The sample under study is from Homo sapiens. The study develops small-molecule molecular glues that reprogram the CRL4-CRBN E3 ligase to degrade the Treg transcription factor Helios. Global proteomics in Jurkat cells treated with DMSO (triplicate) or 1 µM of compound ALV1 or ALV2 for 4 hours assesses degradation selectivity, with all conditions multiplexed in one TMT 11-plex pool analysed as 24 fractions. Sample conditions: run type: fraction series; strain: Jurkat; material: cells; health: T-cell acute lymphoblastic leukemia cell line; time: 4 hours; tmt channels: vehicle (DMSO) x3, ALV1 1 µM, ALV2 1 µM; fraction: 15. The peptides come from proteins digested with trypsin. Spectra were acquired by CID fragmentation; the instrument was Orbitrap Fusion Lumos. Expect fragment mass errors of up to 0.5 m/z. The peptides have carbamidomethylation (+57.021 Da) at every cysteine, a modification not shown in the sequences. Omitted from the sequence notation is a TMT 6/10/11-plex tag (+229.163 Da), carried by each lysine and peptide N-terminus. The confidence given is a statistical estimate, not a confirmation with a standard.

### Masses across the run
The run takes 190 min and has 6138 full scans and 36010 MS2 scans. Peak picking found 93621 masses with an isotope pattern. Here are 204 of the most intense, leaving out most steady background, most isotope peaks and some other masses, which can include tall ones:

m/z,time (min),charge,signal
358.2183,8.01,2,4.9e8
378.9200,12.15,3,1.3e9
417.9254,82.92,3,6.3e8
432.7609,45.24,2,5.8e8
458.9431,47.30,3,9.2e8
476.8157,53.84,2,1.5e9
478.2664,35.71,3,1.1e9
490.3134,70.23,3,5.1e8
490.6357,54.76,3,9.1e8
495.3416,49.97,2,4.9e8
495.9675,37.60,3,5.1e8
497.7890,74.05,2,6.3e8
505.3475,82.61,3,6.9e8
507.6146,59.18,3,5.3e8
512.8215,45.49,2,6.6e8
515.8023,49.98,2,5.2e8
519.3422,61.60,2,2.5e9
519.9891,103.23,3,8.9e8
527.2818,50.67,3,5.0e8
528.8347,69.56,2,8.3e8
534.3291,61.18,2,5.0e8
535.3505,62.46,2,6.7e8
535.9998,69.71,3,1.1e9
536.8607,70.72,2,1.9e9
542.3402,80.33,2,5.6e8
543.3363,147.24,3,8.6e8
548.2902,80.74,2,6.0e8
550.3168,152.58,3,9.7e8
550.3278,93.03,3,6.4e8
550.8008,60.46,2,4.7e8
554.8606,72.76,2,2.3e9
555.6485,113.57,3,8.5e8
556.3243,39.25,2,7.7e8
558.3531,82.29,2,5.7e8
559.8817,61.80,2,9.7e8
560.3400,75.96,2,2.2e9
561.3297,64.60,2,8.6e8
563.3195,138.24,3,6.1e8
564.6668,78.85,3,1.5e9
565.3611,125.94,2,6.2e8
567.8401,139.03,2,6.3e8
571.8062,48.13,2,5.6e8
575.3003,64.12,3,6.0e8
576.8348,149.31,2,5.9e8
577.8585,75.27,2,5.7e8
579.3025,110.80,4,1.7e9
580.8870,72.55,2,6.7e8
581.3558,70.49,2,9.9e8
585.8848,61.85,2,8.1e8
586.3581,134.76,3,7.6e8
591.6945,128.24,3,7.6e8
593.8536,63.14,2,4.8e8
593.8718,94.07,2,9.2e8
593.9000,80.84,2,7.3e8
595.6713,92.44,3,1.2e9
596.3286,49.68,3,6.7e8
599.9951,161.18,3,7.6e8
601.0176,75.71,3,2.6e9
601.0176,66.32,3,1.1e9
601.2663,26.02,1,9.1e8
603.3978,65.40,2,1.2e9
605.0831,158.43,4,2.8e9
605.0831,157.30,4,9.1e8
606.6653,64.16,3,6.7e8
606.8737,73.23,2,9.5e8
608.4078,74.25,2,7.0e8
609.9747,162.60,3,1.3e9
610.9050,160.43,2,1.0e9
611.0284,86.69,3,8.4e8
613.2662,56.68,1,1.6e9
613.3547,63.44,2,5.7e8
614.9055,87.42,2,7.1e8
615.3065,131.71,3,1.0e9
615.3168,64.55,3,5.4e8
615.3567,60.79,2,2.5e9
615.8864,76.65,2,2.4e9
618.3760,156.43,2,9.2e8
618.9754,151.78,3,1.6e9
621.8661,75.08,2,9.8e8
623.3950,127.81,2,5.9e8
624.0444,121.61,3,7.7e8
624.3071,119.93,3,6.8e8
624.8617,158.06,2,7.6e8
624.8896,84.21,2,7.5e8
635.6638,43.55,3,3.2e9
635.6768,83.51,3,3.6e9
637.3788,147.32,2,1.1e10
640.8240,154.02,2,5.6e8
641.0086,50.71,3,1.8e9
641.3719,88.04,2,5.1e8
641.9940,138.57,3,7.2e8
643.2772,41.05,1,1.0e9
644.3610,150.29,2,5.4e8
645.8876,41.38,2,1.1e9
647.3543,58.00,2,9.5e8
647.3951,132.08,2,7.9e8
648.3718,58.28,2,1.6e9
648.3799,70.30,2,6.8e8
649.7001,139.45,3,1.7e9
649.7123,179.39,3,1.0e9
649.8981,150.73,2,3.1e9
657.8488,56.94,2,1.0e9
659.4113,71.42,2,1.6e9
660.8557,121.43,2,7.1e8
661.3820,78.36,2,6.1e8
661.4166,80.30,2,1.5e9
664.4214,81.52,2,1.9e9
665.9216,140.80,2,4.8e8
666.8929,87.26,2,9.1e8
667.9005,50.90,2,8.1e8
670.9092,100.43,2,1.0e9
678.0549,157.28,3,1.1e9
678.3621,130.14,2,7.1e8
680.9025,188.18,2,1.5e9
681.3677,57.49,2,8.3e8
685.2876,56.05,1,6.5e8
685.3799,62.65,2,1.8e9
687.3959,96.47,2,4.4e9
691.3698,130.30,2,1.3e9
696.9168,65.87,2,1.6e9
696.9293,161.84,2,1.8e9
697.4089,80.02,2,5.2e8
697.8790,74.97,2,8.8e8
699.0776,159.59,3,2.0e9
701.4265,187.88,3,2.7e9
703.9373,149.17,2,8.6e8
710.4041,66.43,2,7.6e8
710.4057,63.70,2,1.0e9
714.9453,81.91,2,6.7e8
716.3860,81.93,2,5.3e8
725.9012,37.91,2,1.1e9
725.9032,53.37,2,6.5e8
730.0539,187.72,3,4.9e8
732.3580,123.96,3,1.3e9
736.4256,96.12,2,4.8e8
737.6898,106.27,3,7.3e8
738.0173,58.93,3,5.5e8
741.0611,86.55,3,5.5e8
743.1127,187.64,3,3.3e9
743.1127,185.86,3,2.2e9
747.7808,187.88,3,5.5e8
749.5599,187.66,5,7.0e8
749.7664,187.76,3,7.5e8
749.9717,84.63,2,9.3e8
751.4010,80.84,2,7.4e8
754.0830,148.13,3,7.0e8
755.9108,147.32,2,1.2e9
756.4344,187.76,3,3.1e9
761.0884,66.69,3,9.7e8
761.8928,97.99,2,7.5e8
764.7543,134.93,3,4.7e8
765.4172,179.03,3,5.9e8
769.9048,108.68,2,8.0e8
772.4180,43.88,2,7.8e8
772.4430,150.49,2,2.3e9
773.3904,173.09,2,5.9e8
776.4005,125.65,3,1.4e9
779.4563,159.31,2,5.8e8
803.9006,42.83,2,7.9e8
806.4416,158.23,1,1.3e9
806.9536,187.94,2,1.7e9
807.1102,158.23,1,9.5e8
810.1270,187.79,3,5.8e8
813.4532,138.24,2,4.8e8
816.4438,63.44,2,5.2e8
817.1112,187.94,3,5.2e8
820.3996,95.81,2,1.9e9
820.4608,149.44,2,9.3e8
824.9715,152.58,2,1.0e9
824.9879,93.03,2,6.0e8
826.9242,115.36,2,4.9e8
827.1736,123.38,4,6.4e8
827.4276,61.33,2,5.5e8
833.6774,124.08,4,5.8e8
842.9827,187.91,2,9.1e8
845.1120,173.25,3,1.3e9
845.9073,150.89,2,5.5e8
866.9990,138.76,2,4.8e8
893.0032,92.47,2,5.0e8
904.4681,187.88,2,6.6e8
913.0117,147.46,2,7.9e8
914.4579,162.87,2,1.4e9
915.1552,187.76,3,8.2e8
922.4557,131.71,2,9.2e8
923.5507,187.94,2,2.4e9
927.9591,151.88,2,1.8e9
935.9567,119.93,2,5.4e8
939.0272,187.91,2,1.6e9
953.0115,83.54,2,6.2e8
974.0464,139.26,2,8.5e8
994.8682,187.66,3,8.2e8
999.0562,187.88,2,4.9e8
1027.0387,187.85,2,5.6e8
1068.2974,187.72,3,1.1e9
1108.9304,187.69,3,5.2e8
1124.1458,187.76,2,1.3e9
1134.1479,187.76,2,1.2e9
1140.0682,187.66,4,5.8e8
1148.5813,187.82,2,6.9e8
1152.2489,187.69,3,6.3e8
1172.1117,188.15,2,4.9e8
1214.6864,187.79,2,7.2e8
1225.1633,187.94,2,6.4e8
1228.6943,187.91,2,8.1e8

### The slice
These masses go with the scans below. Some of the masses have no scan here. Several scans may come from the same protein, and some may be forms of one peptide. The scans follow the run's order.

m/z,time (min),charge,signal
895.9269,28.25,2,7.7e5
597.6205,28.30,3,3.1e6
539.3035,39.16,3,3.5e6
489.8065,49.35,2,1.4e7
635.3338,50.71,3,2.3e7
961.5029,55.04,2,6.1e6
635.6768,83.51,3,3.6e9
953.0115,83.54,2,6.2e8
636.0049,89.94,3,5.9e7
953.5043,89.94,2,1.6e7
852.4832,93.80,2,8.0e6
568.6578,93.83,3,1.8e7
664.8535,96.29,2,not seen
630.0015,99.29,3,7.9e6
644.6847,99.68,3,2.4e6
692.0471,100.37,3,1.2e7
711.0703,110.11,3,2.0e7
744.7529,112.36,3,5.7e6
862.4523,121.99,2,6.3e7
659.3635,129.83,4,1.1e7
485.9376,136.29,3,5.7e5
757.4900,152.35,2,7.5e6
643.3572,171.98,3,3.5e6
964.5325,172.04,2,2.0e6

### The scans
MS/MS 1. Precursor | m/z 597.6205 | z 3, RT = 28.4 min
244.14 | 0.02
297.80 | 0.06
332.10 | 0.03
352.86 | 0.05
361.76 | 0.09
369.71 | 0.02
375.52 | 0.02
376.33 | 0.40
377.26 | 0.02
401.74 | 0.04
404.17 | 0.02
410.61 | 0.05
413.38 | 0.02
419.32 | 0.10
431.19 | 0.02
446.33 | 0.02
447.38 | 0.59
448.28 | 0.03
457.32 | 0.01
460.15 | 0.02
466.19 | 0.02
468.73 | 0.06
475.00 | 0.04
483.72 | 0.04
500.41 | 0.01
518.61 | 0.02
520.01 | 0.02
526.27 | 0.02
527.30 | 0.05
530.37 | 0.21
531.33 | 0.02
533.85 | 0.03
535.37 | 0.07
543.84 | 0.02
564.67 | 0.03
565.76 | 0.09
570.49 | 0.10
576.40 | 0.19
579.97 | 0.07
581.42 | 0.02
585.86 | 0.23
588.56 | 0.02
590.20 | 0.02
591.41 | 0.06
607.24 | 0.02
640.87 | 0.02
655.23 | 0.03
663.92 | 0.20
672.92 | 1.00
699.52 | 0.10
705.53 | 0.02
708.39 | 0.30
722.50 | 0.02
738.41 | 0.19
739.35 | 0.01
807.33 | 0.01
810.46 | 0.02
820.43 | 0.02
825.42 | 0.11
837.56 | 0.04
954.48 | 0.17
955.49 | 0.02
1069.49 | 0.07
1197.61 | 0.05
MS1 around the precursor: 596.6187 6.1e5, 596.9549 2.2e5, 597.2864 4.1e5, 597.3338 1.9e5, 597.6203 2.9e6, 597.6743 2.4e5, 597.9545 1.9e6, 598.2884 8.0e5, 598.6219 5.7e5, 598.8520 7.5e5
ID: NSCFSEDQM[Oxidation]AK
Estimated confidence: 0.99
Peak assignments:
| m/z | ion |
|---|---|
| 672.92 | b(9) 2+ |
| 447.38 | y(2) |
| 376.33 | y(1) |
| 708.39 | b(10) 2+ |
| 663.92 | b(9)-H2O 2+ |
| 576.40 | y(3)-H2O |
| 738.41 | b(4) |
| 954.48 | b(6) |
| 825.42 | b(5) |
| 419.32 | y(5) 2+ |
| 699.52 | b(10)-H2O 2+ |
| 361.76 | y(4) 2+ |
| 1069.49 | b(7) |
| 535.37 | b(7) 2+ |
| 297.80 | y(3) 2+ |
| 591.41 | b(3) |
| 468.73 | b(6)-H2O 2+ |
| 1197.61 | b(8) |
| 527.30 | y(7) 2+ |
| 837.56 | y(5) |
| 483.72 | y(6) 2+ |
| 448.28 | y(2) isotope |
| 722.50 | y(4) |
| 526.27 | b(7)-H2O 2+ |
| 705.53 | y(4)-NH3 |
| 377.26 | y(1) isotope |
| 955.49 | b(6) isotope |
| 739.35 | b(4) isotope |

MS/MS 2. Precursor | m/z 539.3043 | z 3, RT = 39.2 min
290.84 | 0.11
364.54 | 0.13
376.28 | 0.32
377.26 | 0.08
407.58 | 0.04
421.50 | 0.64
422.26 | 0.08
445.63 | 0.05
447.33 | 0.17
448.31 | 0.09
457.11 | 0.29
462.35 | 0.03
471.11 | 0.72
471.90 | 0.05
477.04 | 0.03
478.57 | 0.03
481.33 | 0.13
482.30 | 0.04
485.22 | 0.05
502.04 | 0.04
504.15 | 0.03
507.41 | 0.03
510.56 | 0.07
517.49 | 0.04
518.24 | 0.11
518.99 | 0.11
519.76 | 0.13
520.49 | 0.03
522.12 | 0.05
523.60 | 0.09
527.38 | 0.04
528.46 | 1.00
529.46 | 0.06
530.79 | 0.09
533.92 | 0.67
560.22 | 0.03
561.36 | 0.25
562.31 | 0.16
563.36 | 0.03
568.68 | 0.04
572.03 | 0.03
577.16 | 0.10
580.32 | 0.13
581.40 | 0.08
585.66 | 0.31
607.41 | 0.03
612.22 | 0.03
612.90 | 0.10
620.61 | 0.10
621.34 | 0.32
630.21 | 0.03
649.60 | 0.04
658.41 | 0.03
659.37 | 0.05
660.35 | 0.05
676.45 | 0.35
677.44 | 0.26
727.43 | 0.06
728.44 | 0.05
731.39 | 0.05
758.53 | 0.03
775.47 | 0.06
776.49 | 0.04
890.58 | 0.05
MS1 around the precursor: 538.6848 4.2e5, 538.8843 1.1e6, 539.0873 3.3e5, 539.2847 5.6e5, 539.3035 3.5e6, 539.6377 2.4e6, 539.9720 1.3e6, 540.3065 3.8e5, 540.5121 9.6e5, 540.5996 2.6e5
ID: NHVFNVDNAK
Estimated confidence: 0.99
Peak assignments:
| m/z | ion |
|---|---|
| 528.46 | b(7) 2+ |
| 471.11 | b(6) 2+ |
| 421.50 | b(5) 2+ |
| 676.45 | y(4) |
| 376.28 | y(1) |
| 585.66 | b(8) 2+ |
| 561.36 | y(3) |
| 447.33 | y(2) |
| 580.32 | b(3) |
| 364.54 | b(4) 2+ |
| 519.76 | b(7)-NH3 2+ or b(7)-H2O 2+ |
| 481.33 | b(2) |
| 290.84 | b(3) 2+ |
| 518.99 | y(7) 2+ |
| 377.26 | y(1) isotope |
| 775.47 | y(5) |
| 727.43 | b(4) |
| 659.37 | y(4)-NH3 |
| 482.30 | b(2) isotope |
| 658.41 | y(4)-H2O |

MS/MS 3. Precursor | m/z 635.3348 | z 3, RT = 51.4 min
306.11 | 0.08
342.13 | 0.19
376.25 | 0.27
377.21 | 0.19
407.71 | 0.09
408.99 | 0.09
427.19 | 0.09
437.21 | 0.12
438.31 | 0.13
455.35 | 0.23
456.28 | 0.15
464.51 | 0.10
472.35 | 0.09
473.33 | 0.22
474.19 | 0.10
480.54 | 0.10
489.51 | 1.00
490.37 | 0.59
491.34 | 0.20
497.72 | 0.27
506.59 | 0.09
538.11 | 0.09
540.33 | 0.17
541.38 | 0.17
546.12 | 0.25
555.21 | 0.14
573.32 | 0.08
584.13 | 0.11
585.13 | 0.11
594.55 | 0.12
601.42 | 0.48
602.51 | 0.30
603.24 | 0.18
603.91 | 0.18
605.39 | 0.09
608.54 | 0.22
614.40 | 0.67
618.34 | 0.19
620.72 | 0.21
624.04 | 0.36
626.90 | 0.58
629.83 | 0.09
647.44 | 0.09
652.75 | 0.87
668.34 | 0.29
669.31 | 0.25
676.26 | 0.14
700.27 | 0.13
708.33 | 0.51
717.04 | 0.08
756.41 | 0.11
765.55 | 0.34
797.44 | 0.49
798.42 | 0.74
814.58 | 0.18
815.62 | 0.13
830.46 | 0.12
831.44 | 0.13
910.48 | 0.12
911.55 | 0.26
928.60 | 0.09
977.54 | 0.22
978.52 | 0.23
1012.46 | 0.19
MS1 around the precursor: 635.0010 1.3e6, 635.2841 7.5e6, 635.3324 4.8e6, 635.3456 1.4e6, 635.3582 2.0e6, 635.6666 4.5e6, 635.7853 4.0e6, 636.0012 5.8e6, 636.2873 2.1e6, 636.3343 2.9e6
ID: unassigned

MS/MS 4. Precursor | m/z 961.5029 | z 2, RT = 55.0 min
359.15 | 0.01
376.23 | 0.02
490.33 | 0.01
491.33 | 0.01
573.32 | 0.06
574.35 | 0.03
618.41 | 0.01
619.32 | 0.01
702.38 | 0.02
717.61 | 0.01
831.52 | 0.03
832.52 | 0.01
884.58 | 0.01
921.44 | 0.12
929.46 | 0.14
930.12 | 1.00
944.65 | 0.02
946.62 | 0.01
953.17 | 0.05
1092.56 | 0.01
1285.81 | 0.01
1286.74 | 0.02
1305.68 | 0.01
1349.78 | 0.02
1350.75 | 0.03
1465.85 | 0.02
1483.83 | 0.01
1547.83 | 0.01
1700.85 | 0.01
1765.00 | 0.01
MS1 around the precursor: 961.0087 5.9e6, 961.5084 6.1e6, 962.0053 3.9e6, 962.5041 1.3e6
ID: EVDEQM[Oxidation]LN[Deamidated]VQNK
Estimated confidence: 0.40
Other candidates: EVDEQ[Deamidated]M[Oxidation]LNVQNK (prob. 0.35); EVDEQM[Oxidation]LNVQN[Deamidated]K (prob. 0.10); anything else (prob. 0.15)
Peak assignments, assuming the first:
| m/z | ion |
|---|---|
| 573.32 | b(3) |
| 574.35 | b(3) isotope |
| 702.38 | b(4) |
| 618.41 | y(3) |
| 490.33 | y(2) |

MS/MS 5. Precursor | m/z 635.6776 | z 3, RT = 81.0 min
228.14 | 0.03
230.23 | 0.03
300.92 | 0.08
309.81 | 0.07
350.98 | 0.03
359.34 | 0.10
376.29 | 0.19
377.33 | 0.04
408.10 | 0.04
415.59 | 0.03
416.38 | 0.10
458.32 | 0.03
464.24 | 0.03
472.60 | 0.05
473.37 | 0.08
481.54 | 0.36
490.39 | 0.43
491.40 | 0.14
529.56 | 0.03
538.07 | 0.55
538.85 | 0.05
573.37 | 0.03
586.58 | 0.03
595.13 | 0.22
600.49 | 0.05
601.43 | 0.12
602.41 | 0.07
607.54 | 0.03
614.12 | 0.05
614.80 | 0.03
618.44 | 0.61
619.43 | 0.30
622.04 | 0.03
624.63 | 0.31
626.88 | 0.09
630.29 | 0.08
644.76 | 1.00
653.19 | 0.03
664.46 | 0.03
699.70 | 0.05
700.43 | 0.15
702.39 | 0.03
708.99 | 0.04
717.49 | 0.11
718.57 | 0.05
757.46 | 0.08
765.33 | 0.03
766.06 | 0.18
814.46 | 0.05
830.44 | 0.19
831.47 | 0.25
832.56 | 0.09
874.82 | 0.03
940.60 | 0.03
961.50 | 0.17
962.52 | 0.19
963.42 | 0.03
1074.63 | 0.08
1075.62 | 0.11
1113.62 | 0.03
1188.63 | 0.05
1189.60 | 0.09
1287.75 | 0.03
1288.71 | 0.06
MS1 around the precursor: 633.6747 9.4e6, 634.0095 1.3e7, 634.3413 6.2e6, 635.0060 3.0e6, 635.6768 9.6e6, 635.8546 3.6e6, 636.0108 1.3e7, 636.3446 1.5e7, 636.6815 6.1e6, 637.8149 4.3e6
ID: EVDEQMLNVQNK
Estimated confidence: 0.99
Peak assignments:
| m/z | ion |
|---|---|
| 644.76 | b(9) 2+ |
| 618.44 | y(3) |
| 538.07 | b(7) 2+ |
| 490.39 | y(2) |
| 481.54 | b(6) 2+ |
| 619.43 | y(3) isotope |
| 831.47 | y(5) |
| 595.13 | b(8) 2+ |
| 376.29 | y(1) |
| 830.44 | b(5) |
| 961.50 | b(6) |
| 700.43 | y(4)-NH3 |
| 491.40 | y(2) isotope |
| 601.43 | y(3)-NH3 |
| 1075.62 | y(7) |
| 717.49 | y(4) |
| 416.38 | y(5) 2+ |
| 359.34 | b(1) or y(4) 2+ |
| 832.56 | y(5) isotope |
| 1074.63 | b(7) |
| 309.81 | y(3) 2+ |
| 814.46 | y(5)-NH3 |
| 1188.63 | b(8) |
| 718.57 | y(4) isotope |
| 600.49 | y(3)-H2O |
| 377.33 | y(1) isotope |
| 1287.75 | b(9) |
| 573.37 | b(3) |
| 458.32 | b(2) |
| 702.39 | b(4) |

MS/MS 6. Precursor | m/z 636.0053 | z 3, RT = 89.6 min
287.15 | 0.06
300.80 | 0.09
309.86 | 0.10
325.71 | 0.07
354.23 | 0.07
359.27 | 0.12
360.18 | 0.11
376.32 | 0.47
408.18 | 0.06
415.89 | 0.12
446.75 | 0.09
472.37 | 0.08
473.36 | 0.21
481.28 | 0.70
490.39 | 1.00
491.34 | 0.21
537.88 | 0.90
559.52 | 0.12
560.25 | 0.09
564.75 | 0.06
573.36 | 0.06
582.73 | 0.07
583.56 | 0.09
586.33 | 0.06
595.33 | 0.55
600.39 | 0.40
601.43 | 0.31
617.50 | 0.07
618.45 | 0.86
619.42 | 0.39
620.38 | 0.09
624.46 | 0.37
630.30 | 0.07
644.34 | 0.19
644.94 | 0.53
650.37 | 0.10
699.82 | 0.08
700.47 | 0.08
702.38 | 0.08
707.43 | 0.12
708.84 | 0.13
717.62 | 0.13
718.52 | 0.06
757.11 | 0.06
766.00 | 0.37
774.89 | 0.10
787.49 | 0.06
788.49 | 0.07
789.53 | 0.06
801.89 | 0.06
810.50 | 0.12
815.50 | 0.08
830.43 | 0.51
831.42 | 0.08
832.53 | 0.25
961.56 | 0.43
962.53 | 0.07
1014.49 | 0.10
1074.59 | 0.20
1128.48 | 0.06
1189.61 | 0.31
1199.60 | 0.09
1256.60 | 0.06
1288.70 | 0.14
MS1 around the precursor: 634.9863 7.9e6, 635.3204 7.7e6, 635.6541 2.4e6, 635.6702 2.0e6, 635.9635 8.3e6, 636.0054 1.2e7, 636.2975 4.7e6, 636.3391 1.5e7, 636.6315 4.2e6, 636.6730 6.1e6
Against scan 5, this peptide measures about 0.98 Da heavier. Recurring here: that scan's b(7) 2+, b(8) 2+, b(9) 2+, y(1), y(2), y(3), y(3) 2+ and y(4).
ID: EVDEQMLN[Deamidated]VQNK
Estimated confidence: 0.99
Peak assignments:
| m/z | ion |
|---|---|
| 490.39 | y(2) |
| 537.88 | b(7) 2+ |
| 618.45 | y(3) |
| 481.28 | b(6) 2+ |
| 595.33 | b(8) 2+ |
| 644.94 | b(9) 2+ |
| 830.43 | b(5) |
| 376.32 | y(1) |
| 961.56 | b(6) |
| 600.39 | y(3)-H2O |
| 619.42 | y(3) isotope |
| 766.00 | b(11) 2+ |
| 1189.61 | b(8) |
| 832.53 | y(5) |
| 473.36 | y(6) 2+ or y(2)-NH3 |
| 491.34 | y(2) isotope |
| 1074.59 | b(7) |
| 1288.70 | b(9) |
| 708.84 | b(10) 2+ |
| 717.62 | y(4) |
| 415.89 | b(5) 2+ |
| 774.89 | y(11) 2+ |
| 309.86 | y(3) 2+ |
| 699.82 | b(10)-H2O 2+ |
| 702.38 | b(4) |
| 815.50 | y(5)-NH3 |
| 472.37 | y(2)-H2O or b(6)-H2O 2+ |
| 831.42 | b(5) isotope |
| 630.30 | parent-H2O 3+ |
| 962.53 | b(6) isotope |
| 573.36 | b(3) |
| 586.33 | b(8)-H2O 2+ |
| 718.52 | y(4) isotope |
| 757.11 | b(11)-H2O 2+ |

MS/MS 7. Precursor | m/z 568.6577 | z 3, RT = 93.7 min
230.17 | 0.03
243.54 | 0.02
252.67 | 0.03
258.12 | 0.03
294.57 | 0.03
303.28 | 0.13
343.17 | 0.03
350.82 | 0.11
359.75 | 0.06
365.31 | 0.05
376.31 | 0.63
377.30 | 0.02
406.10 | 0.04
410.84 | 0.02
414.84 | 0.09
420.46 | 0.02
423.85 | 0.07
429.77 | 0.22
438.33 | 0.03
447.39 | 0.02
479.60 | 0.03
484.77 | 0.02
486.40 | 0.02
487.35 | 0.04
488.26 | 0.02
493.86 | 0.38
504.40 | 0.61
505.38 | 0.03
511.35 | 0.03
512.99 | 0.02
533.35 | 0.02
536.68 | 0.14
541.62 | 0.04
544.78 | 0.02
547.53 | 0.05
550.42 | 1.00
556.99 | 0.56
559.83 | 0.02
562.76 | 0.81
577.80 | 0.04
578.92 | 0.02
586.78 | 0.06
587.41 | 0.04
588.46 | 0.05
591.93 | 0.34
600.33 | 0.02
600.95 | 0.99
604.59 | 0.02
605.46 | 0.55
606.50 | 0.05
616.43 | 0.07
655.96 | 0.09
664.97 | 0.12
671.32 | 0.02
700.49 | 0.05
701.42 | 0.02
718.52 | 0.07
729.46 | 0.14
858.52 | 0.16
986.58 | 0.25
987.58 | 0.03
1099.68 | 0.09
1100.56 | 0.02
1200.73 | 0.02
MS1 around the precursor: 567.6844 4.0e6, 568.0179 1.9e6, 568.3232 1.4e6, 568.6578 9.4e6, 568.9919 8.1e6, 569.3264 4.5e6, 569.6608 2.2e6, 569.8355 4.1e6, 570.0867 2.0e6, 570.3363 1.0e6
ID: EQELEQLTQK
Estimated confidence: 0.99
Peak assignments:
| m/z | ion |
|---|---|
| 550.42 | b(7) 2+ |
| 600.95 | b(8) 2+ |
| 562.76 | parent-H2O 3+ |
| 376.31 | y(1) |
| 504.40 | y(2) |
| 605.46 | y(3) |
| 493.86 | b(6) 2+ |
| 591.93 | b(8)-H2O 2+ |
| 986.58 | b(6) |
| 429.77 | b(5) 2+ |
| 858.52 | b(5) |
| 729.46 | b(4) |
| 303.28 | y(3) 2+ |
| 655.96 | b(9)-H2O 2+ |
| 414.84 | y(5)-H2O 2+ |
| 1099.68 | b(7) |
| 616.43 | b(3) |
| 718.52 | y(4) |
| 423.85 | y(5) 2+ |
| 700.49 | y(4)-H2O |
| 606.50 | y(3) isotope |
| 587.41 | y(3)-H2O |
| 505.38 | y(2) isotope |
| 987.58 | b(6) isotope |
| 377.30 | y(1) isotope |
| 486.40 | y(2)-H2O |
| 1100.56 | b(7) isotope |
| 1200.73 | b(8) |
| 701.42 | y(4)-H2O isotope |

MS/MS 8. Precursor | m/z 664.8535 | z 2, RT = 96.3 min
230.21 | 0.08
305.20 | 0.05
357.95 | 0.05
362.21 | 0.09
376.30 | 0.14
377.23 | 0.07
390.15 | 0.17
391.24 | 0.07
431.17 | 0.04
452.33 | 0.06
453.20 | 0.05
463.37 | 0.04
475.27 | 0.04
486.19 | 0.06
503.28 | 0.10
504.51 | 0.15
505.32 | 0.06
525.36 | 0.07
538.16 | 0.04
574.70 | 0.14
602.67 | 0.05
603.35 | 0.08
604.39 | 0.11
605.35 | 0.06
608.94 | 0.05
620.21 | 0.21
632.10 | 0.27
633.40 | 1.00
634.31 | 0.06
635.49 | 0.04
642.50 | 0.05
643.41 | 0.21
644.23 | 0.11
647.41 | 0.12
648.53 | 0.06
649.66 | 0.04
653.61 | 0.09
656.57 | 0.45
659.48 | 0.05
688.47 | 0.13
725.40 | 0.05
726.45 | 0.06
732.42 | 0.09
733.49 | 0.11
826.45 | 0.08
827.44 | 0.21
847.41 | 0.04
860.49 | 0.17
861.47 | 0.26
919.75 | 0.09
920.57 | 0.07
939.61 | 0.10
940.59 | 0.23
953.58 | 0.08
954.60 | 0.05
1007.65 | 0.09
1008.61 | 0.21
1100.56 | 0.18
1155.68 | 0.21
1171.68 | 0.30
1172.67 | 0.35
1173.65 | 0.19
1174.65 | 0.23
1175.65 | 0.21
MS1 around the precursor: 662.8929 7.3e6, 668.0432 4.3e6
ID: CITQQFFR
Estimated confidence: 0.90
Peak assignments:
| m/z | ion |
|---|---|
| 390.15 | b(1) |
| 860.49 | b(5) |
| 604.39 | b(3) |
| 939.61 | y(7) |
| 503.28 | b(2) |
| 732.42 | b(4) |
| 362.21 | a(1) |
| 1007.65 | b(6) |
| 826.45 | y(6) |
| 452.33 | y(3)-NH3 |
| 305.20 | y(2)-NH3 |
| 725.40 | y(5) |
| 475.27 | a(2) |

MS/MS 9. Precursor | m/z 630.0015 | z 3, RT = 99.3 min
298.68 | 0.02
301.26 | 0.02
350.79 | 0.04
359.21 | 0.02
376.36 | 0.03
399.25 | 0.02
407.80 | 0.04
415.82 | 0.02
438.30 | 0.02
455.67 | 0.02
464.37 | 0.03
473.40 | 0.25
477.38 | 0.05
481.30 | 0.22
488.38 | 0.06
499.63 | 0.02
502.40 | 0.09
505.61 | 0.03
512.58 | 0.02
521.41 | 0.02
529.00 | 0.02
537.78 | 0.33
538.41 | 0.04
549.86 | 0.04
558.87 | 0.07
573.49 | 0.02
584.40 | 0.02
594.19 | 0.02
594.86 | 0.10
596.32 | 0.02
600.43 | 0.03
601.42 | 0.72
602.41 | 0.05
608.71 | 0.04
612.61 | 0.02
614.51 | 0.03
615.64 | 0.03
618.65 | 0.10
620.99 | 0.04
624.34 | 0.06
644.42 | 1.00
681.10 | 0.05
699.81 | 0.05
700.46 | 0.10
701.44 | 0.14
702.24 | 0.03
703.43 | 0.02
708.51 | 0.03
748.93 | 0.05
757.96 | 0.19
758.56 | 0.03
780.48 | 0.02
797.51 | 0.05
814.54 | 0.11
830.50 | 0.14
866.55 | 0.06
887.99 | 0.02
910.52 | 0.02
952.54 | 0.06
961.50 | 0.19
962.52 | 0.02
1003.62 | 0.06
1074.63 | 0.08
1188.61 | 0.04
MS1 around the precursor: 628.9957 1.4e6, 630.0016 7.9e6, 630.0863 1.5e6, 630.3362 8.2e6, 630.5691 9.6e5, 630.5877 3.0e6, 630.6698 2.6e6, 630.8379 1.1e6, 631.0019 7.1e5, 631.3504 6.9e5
Relative to scan 5, this peptide measures about 17.03 Da lighter. Recurring here: that scan's b(6), b(6) 2+, b(7), b(7) 2+, b(8), b(8) 2+, b(9) 2+ and y(1). Shifted by that mass, divided by the ion's charge: scan 5's y(2) to 473.40, y(3) to 601.42, y(4) to 700.46, y(5) to 814.54, y(5) 2+ to 407.80.
ID: EVDEQMLNVQN[Ammonia-loss]K
Estimated confidence: 0.70
Other candidates: anything else (prob. 0.30)
Peak assignments:
| m/z | ion |
|---|---|
| 644.42 | b(9) 2+ |
| 601.42 | y(3) |
| 537.78 | b(7) 2+ |
| 473.40 | y(2) |
| 481.30 | b(6) 2+ |
| 961.50 | b(6) |
| 830.50 | b(5) |
| 814.54 | y(5) |
| 594.86 | b(8) 2+ |
| 700.46 | y(4) |
| 1074.63 | b(7) |
| 797.51 | y(5)-NH3 |
| 602.41 | y(3) isotope |
| 407.80 | y(5) 2+ |
| 350.79 | y(4) 2+ |
| 1188.61 | b(8) |
| 376.36 | y(1) |
| 464.37 | y(6) 2+ |
| 708.51 | b(10) 2+ |
| 584.40 | y(3)-NH3 |
| 359.21 | b(1) |
| 962.52 | b(6) isotope |

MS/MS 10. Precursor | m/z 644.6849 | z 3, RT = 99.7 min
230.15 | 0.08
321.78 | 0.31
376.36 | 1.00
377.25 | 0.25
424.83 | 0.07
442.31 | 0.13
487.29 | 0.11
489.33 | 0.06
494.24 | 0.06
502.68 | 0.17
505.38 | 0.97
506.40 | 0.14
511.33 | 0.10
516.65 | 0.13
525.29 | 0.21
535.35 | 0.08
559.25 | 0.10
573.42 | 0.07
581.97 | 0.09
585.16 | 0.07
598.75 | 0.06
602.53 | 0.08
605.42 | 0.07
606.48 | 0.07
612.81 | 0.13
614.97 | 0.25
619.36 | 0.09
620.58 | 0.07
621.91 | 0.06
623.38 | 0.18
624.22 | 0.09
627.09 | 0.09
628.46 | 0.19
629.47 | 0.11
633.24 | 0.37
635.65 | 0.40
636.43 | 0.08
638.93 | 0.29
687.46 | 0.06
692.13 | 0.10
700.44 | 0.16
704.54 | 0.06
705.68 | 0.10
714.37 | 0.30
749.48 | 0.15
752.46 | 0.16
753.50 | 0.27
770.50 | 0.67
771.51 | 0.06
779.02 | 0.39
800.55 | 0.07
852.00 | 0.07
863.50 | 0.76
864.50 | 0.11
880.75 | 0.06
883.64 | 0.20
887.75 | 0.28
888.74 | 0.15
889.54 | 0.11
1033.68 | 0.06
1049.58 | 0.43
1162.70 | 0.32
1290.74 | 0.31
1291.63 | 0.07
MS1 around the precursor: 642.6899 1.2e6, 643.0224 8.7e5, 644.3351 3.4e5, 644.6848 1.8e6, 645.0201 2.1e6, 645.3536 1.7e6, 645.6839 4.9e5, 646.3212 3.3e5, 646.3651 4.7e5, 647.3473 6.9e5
ID: YLENNWLQHEK
Estimated confidence: 0.99
Peak assignments:
| m/z | ion |
|---|---|
| 376.36 | y(1) |
| 505.38 | y(2) |
| 863.50 | b(5) |
| 770.50 | y(4) |
| 1049.58 | b(6) |
| 779.02 | b(10) 2+ |
| 1162.70 | b(7) |
| 321.78 | y(3) 2+ |
| 1290.74 | b(8) |
| 638.93 | parent-H2O 3+ |
| 753.50 | y(4)-NH3 |
| 377.25 | y(1) isotope |
| 525.29 | b(6) 2+ |
| 883.64 | y(5) |
| 752.46 | y(4)-H2O |
| 749.48 | b(4) |
| 442.31 | y(5) 2+ |
| 864.50 | b(5) isotope |
| 487.29 | y(2)-H2O |
| 705.68 | b(9)-H2O 2+ or y(9)-NH3 2+ |
| 581.97 | b(7) 2+ |
| 535.35 | y(6) 2+ |
| 1291.63 | b(8) isotope |
| 489.33 | b(2)-NH3 |
| 771.51 | y(4) isotope |

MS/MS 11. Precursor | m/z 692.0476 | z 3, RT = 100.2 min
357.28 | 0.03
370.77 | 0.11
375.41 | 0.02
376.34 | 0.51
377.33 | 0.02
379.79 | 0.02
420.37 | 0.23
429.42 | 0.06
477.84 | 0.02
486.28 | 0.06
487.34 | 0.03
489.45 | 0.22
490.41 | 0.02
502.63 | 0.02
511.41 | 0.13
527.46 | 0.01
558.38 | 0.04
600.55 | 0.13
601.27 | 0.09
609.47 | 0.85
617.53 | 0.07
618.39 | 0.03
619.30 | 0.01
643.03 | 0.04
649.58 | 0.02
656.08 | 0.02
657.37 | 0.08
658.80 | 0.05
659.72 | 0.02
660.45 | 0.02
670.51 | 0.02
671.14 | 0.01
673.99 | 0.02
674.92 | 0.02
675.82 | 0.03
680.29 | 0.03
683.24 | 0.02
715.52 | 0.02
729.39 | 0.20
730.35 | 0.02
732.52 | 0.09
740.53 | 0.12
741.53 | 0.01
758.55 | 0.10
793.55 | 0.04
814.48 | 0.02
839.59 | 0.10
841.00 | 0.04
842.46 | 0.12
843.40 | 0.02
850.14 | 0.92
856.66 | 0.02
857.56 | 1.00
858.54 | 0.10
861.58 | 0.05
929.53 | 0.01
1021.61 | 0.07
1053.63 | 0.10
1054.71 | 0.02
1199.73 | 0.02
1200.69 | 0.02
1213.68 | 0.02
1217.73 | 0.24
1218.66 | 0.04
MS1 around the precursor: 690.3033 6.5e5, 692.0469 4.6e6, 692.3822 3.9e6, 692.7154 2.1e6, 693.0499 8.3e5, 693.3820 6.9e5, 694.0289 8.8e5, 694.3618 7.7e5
ID: QEAVTVPVCEDQLK
Estimated confidence: 0.99
Peak assignments:
| m/z | ion |
|---|---|
| 857.56 | b(6) |
| 850.14 | b(13) 2+ |
| 609.47 | y(8) 2+ |
| 376.34 | y(1) |
| 1217.73 | y(8) |
| 489.45 | y(2) |
| 729.39 | b(11) 2+ |
| 600.55 | y(8)-H2O 2+ or y(3)-NH3 |
| 511.41 | y(6) 2+ |
| 740.53 | b(5)-H2O |
| 858.54 | b(6) isotope |
| 839.59 | b(6)-H2O |
| 758.55 | b(5) |
| 1053.63 | b(8) |
| 732.52 | y(4) |
| 657.37 | b(4) |
| 1021.61 | y(6) |
| 617.53 | y(3) |
| 861.58 | y(5) |
| 1218.66 | y(8) isotope |
| 841.00 | b(13)-H2O 2+ |
| 558.38 | b(3) |
| 793.55 | b(12) 2+ |
| 618.39 | y(3) isotope |
| 477.84 | b(7) 2+ |
| 377.33 | y(1) isotope |
| 1054.71 | b(8) isotope |
| 1199.73 | y(8)-H2O |
| 490.41 | y(2) isotope |
| 1213.68 | b(9) |
| 1200.69 | y(8)-H2O isotope |
| 741.53 | b(5)-H2O isotope |

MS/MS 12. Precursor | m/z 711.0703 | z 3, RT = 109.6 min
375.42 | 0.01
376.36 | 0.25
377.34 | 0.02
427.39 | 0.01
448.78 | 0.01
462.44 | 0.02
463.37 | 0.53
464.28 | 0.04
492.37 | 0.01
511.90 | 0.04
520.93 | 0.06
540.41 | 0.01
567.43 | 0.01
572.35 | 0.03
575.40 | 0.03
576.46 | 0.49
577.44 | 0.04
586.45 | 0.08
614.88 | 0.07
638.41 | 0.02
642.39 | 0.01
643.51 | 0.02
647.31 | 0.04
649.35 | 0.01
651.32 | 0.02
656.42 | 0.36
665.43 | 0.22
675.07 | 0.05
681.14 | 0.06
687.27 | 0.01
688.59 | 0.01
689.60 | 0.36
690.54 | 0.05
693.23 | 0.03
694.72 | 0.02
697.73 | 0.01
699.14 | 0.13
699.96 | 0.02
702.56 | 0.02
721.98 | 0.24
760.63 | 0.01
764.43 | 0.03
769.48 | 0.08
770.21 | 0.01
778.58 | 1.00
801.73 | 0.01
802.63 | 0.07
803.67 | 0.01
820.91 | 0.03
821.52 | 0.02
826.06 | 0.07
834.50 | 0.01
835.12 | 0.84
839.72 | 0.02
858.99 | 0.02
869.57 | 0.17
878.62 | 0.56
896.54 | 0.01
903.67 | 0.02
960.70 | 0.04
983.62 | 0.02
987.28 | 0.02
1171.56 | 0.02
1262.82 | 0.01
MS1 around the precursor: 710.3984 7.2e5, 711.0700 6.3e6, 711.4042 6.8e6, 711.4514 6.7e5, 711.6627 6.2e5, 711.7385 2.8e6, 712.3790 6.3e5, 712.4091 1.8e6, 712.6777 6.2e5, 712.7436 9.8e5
ID: HSLGGGTGSGMGTLLISK
Estimated confidence: 0.50
Other candidates: HSLGGGTGSGMGTLLLSK (prob. 0.50)
Peak assignments, assuming the first:
| m/z | ion |
|---|---|
| 778.58 | b(15) 2+ |
| 835.12 | b(16) 2+ |
| 878.62 | b(17) 2+ |
| 463.37 | y(2) |
| 576.46 | y(3) |
| 656.42 | b(13)-H2O 2+ |
| 689.60 | y(4) |
| 376.36 | y(1) |
| 721.98 | b(14) 2+ |
| 665.43 | b(13) 2+ |
| 869.57 | b(17)-H2O 2+ |
| 769.48 | b(15)-H2O 2+ |
| 586.45 | b(11) 2+ |
| 614.88 | b(12) 2+ |
| 802.63 | y(5) |
| 826.06 | b(16)-H2O 2+ |
| 520.93 | b(10) 2+ |
| 690.54 | y(4) isotope |
| 511.90 | b(10)-H2O 2+ |
| 464.28 | y(2) isotope |
| 960.70 | y(7) |
| 839.72 | y(16) 2+ |
| 821.52 | b(7)-H2O |
| 377.34 | y(1) isotope |
| 803.67 | y(5) isotope |

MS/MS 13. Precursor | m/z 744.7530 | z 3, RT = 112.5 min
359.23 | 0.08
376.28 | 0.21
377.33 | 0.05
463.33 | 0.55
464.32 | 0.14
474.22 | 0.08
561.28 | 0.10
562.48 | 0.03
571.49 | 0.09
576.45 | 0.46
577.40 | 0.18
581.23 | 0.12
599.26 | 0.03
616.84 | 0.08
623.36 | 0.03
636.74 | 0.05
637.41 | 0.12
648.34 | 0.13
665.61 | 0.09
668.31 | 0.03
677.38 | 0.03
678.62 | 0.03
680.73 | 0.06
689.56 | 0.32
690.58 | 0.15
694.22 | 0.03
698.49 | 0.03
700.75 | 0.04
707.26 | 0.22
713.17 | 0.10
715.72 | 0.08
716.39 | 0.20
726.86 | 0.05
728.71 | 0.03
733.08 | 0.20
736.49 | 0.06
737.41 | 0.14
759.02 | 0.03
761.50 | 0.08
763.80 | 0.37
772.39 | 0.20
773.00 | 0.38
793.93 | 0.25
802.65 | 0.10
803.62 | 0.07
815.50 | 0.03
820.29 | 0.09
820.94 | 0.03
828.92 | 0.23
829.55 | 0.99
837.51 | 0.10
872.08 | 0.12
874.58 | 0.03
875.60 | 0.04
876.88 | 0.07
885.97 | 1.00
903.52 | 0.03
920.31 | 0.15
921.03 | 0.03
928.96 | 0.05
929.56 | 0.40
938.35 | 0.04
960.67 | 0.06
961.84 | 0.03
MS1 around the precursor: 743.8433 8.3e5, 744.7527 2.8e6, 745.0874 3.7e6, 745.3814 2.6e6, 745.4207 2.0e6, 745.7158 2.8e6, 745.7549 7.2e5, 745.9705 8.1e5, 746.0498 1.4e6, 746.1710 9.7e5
ID: THSLGGGTGSGMGTLLISK
Estimated confidence: 0.50
Other candidates: THSLGGGTGSGMGTLLLSK (prob. 0.50)
Peak assignments, assuming the first:
| m/z | ion |
|---|---|
| 885.97 | b(17) 2+ |
| 463.33 | y(2) |
| 576.45 | y(3) |
| 689.56 | y(4) |
| 828.92 | b(16) 2+ |
| 376.28 | y(1) |
| 772.39 | b(15) 2+ |
| 577.40 | y(3) isotope |
| 690.58 | y(4) isotope |
| 920.31 | b(18)-H2O 2+ |
| 464.32 | y(2) isotope |
| 802.65 | y(5) |
| 665.61 | b(13) 2+ |
| 571.49 | b(11) 2+ |
| 960.67 | y(7) |
| 377.33 | y(1) isotope |
| 961.84 | y(7) isotope |
| 668.31 | b(4) |
| 903.52 | y(6) |

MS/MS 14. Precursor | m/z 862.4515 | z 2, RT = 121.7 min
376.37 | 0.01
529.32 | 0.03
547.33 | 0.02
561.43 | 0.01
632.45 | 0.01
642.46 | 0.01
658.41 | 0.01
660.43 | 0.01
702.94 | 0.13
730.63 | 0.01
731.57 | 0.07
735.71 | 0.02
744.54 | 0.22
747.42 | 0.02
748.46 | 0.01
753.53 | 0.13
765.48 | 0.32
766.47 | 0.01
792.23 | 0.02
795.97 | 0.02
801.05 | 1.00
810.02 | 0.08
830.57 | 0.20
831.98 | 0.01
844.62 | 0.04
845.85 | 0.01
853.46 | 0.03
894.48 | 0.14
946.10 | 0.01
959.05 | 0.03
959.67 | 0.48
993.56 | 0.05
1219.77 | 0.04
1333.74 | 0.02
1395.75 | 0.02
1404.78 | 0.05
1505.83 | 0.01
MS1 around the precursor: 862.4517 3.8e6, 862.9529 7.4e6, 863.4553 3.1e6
ID: VSDTVVEPYNATLS
Estimated confidence: 0.99
Peak assignments:
| m/z | ion |
|---|---|
| 959.67 | b(7) |
| 765.48 | y(7) |
| 830.57 | b(6) |
| 894.48 | y(8) |
| 731.57 | b(5) |
| 993.56 | y(9) |
| 1404.78 | b(11) |
| 1219.77 | b(9) |
| 853.46 | parent-H2O 2+ |
| 747.42 | y(7)-H2O |
| 1333.74 | b(10) |
| 766.47 | y(7) isotope |
| 1505.83 | b(12) |
| 632.45 | b(4) |

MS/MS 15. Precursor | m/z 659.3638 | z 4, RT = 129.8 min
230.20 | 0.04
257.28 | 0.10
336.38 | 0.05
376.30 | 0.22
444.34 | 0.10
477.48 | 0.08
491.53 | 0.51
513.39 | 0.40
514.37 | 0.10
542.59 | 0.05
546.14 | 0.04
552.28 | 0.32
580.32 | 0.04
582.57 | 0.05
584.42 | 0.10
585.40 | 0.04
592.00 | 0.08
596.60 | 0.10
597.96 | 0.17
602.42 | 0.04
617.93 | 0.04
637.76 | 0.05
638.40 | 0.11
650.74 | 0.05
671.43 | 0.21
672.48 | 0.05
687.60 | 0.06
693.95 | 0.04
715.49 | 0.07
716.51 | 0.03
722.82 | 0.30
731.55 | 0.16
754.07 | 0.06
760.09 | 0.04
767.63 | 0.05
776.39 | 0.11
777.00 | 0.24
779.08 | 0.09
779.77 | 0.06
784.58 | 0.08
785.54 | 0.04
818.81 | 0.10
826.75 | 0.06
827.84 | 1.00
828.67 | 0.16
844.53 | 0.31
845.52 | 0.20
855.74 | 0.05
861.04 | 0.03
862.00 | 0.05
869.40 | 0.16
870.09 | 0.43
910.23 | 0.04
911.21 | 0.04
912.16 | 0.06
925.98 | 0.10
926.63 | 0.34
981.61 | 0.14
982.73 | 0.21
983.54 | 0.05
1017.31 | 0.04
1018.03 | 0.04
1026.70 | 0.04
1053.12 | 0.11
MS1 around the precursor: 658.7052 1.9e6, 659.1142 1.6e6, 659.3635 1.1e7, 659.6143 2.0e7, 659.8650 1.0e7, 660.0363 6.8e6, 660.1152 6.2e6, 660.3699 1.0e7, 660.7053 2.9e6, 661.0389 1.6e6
ID: VDTGLEHPIGSSEWLLSAHK
Estimated confidence: 0.99
Peak assignments:
| m/z | ion |
|---|---|
| 827.84 | y(13) 2+ |
| 491.53 | b(7) 2+ |
| 513.39 | y(2) |
| 552.28 | y(13) 3+ |
| 844.53 | b(6) |
| 722.82 | y(11) 2+ |
| 376.30 | y(1) |
| 671.43 | y(4) |
| 982.73 | b(16) 2+ |
| 845.52 | b(6) isotope |
| 869.40 | b(14) 2+ |
| 981.61 | b(7) |
| 776.39 | b(13) 2+ |
| 584.42 | y(3) |
| 444.34 | b(2) |
| 596.60 | b(9) 2+ |
| 514.37 | y(2) isotope |
| 257.28 | y(2) 2+ |
| 925.98 | b(15) 2+ |
| 779.08 | y(12) 2+ |
| 784.58 | y(5) |
| 715.49 | b(5) |
| 672.48 | y(4) isotope |
| 336.38 | y(4) 2+ |
| 785.54 | y(5) isotope |
| 585.40 | y(3) isotope |
| 602.42 | b(4) |
| 693.95 | y(10) 2+ |
| 716.51 | b(5) isotope |

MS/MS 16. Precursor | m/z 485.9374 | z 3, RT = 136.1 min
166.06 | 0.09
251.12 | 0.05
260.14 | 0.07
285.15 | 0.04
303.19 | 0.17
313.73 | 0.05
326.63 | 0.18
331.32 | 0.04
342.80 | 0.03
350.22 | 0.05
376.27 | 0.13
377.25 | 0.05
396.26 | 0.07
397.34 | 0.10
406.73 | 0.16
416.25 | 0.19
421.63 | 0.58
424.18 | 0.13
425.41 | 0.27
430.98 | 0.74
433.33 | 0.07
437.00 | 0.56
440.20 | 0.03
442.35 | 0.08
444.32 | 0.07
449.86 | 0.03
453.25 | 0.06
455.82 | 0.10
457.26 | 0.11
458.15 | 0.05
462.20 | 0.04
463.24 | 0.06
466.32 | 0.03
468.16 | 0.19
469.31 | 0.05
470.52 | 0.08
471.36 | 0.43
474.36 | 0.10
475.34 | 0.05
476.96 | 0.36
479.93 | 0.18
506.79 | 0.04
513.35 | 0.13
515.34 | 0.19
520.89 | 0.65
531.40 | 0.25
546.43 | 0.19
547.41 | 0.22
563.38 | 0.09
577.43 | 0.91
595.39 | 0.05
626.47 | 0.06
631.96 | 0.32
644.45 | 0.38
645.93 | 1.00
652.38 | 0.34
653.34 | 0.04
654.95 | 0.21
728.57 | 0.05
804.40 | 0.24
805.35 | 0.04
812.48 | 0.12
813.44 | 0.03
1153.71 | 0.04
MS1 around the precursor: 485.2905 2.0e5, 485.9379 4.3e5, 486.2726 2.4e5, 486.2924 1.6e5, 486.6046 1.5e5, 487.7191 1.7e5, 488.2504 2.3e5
ID: TLSLCHVIHF
Estimated confidence: 0.99
Peak assignments:
| m/z | ion |
|---|---|
| 645.93 | b(9) 2+ |
| 577.43 | b(8) 2+ |
| 430.98 | b(9) 3+ |
| 520.89 | b(7) 2+ |
| 471.36 | b(6) 2+ |
| 644.45 | b(4) |
| 652.38 | y(5) |
| 531.40 | b(3) |
| 804.40 | b(5) |
| 515.34 | y(4) |
| 416.25 | y(3) |
| 479.93 | parent-H2O 3+ |
| 326.63 | y(5) 2+ |
| 303.19 | y(2) |
| 406.73 | y(6) 2+ |
| 376.27 | y(9) 3+ |
| 513.35 | b(3)-H2O |
| 812.48 | y(6) |
| 166.06 | y(1) |
| 563.38 | y(9) 2+ |
| 444.32 | b(2) |
| 626.47 | b(4)-H2O |
| 463.24 | y(7) 2+ |
| 331.32 | b(1) |
| 1153.71 | b(8) |
| 506.79 | y(8) 2+ |
| 285.15 | y(2)-H2O |
| 805.35 | b(5) isotope |
| 653.34 | y(5) isotope |
| 813.44 | y(6) isotope |

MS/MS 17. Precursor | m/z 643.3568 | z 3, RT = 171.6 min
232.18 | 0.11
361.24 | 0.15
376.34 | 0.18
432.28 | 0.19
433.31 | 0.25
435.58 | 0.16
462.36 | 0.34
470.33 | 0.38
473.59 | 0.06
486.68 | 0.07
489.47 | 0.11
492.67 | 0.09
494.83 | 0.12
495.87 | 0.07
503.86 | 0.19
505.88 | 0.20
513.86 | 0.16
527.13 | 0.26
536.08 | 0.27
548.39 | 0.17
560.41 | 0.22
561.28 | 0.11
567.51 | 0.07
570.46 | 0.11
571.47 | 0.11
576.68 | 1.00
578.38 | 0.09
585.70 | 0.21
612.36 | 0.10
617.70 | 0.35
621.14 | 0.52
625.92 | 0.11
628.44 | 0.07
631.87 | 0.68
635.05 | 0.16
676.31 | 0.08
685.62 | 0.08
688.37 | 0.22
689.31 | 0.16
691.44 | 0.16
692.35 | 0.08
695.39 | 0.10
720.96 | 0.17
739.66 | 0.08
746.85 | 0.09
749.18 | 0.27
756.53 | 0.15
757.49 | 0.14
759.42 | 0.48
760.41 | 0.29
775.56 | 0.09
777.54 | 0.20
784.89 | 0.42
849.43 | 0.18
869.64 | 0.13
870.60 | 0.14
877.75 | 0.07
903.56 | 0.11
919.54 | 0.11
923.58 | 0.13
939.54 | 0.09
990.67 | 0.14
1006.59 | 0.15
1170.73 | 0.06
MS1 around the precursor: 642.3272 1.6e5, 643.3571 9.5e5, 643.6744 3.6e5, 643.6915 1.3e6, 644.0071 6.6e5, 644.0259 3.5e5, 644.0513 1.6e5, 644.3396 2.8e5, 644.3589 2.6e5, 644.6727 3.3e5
ID: NLLWINSVAQQAEGR
Estimated confidence: 0.99
Peak assignments:
| m/z | ion |
|---|---|
| 576.68 | b(8)-H2O 2+ |
| 621.14 | b(9) 2+ |
| 759.42 | y(7) |
| 784.89 | b(12) 2+ |
| 760.41 | y(7) isotope |
| 536.08 | b(7) 2+ |
| 749.18 | b(11) 2+ |
| 560.41 | y(5) |
| 688.37 | y(6) |
| 585.70 | b(8) 2+ |
| 432.28 | y(4) |
| 849.43 | b(13) 2+ |
| 361.24 | y(3) |
| 756.53 | b(4) |
| 869.64 | b(5) |
| 570.46 | b(3) |
| 232.18 | y(2) |
| 561.28 | y(5) isotope |
| 775.56 | b(12)-H2O 2+ |
| 877.75 | b(14) 2+ |
| 473.59 | y(9) 2+ |

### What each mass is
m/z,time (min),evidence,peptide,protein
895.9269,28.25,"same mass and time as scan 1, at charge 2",NSCFSEDQM[Oxidation]AK,SMG1
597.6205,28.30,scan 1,NSCFSEDQM[Oxidation]AK,SMG1
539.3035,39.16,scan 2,NHVFNVDNAK,SMG1
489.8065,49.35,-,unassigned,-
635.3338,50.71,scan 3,unassigned,-
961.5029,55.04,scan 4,EVDEQM[Oxidation]LN[Deamidated]VQNK (site uncertain),TUBB (or a close relative)
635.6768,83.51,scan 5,EVDEQMLNVQNK,TUBB (or a close relative)
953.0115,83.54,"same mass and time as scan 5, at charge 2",EVDEQMLNVQNK,TUBB (or a close relative)
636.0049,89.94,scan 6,EVDEQMLN[Deamidated]VQNK,TUBB (or a close relative)
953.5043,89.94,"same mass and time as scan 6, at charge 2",EVDEQMLN[Deamidated]VQNK,TUBB (or a close relative)
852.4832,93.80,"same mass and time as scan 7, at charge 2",EQELEQLTQK,CRACR2A
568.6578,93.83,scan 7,EQELEQLTQK,CRACR2A
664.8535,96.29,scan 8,CITQQFFR,CRACR2A
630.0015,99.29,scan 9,EVDEQMLNVQN[Ammonia-loss]K (uncertain),"TUBB (or a close relative), if the peptide is right"
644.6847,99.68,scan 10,YLENNWLQHEK,DAP3
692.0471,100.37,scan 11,QEAVTVPVCEDQLK,SMG1
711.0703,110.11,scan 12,HSLGGGTGSGMGTLLISK (I or L uncertain),TUBB (or a close relative)
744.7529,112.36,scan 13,THSLGGGTGSGMGTLLISK (I or L uncertain),TUBB (or a close relative)
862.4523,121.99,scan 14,VSDTVVEPYNATLS,TUBB (or a close relative)
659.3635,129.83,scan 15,VDTGLEHPIGSSEWLLSAHK,SMG1
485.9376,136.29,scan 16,TLSLCHVIHF,DAP3
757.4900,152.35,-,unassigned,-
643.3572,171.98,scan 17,NLLWINSVAQQAEGR,SMG1
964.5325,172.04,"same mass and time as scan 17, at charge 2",NLLWINSVAQQAEGR,SMG1

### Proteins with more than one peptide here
- Scans 1, 2, 11, 15 and 17: 5 peptides of Serine/threonine-protein kinase SMG1 (SMG1, Q96Q15). These scans cover residues 599-608, 1103-1117, 2730-2743, 3070-3080 and 3358-3377 of its 3661 residues.
- Scans 4, 5, 6, 12, 13 and 14: 4 peptides of Tubulin beta chain (TUBB, P07437). These scans cover residues 136-154, 175-188 and 325-336 of its 444 residues. Each could also come from a close relative. Scan 9 may belong here too.
- Scans 7 and 8: 2 peptides of EF-hand calcium-binding domain-containing protein 4B (CRACR2A, Q9BSW2). These scans cover residues 274-283 and 609-616 of its 731 residues.
- Scans 10 and 16: 2 peptides of Small ribosomal subunit protein mS29 (DAP3, P51398). These scans cover residues 135-144 and 360-370 of its 398 residues.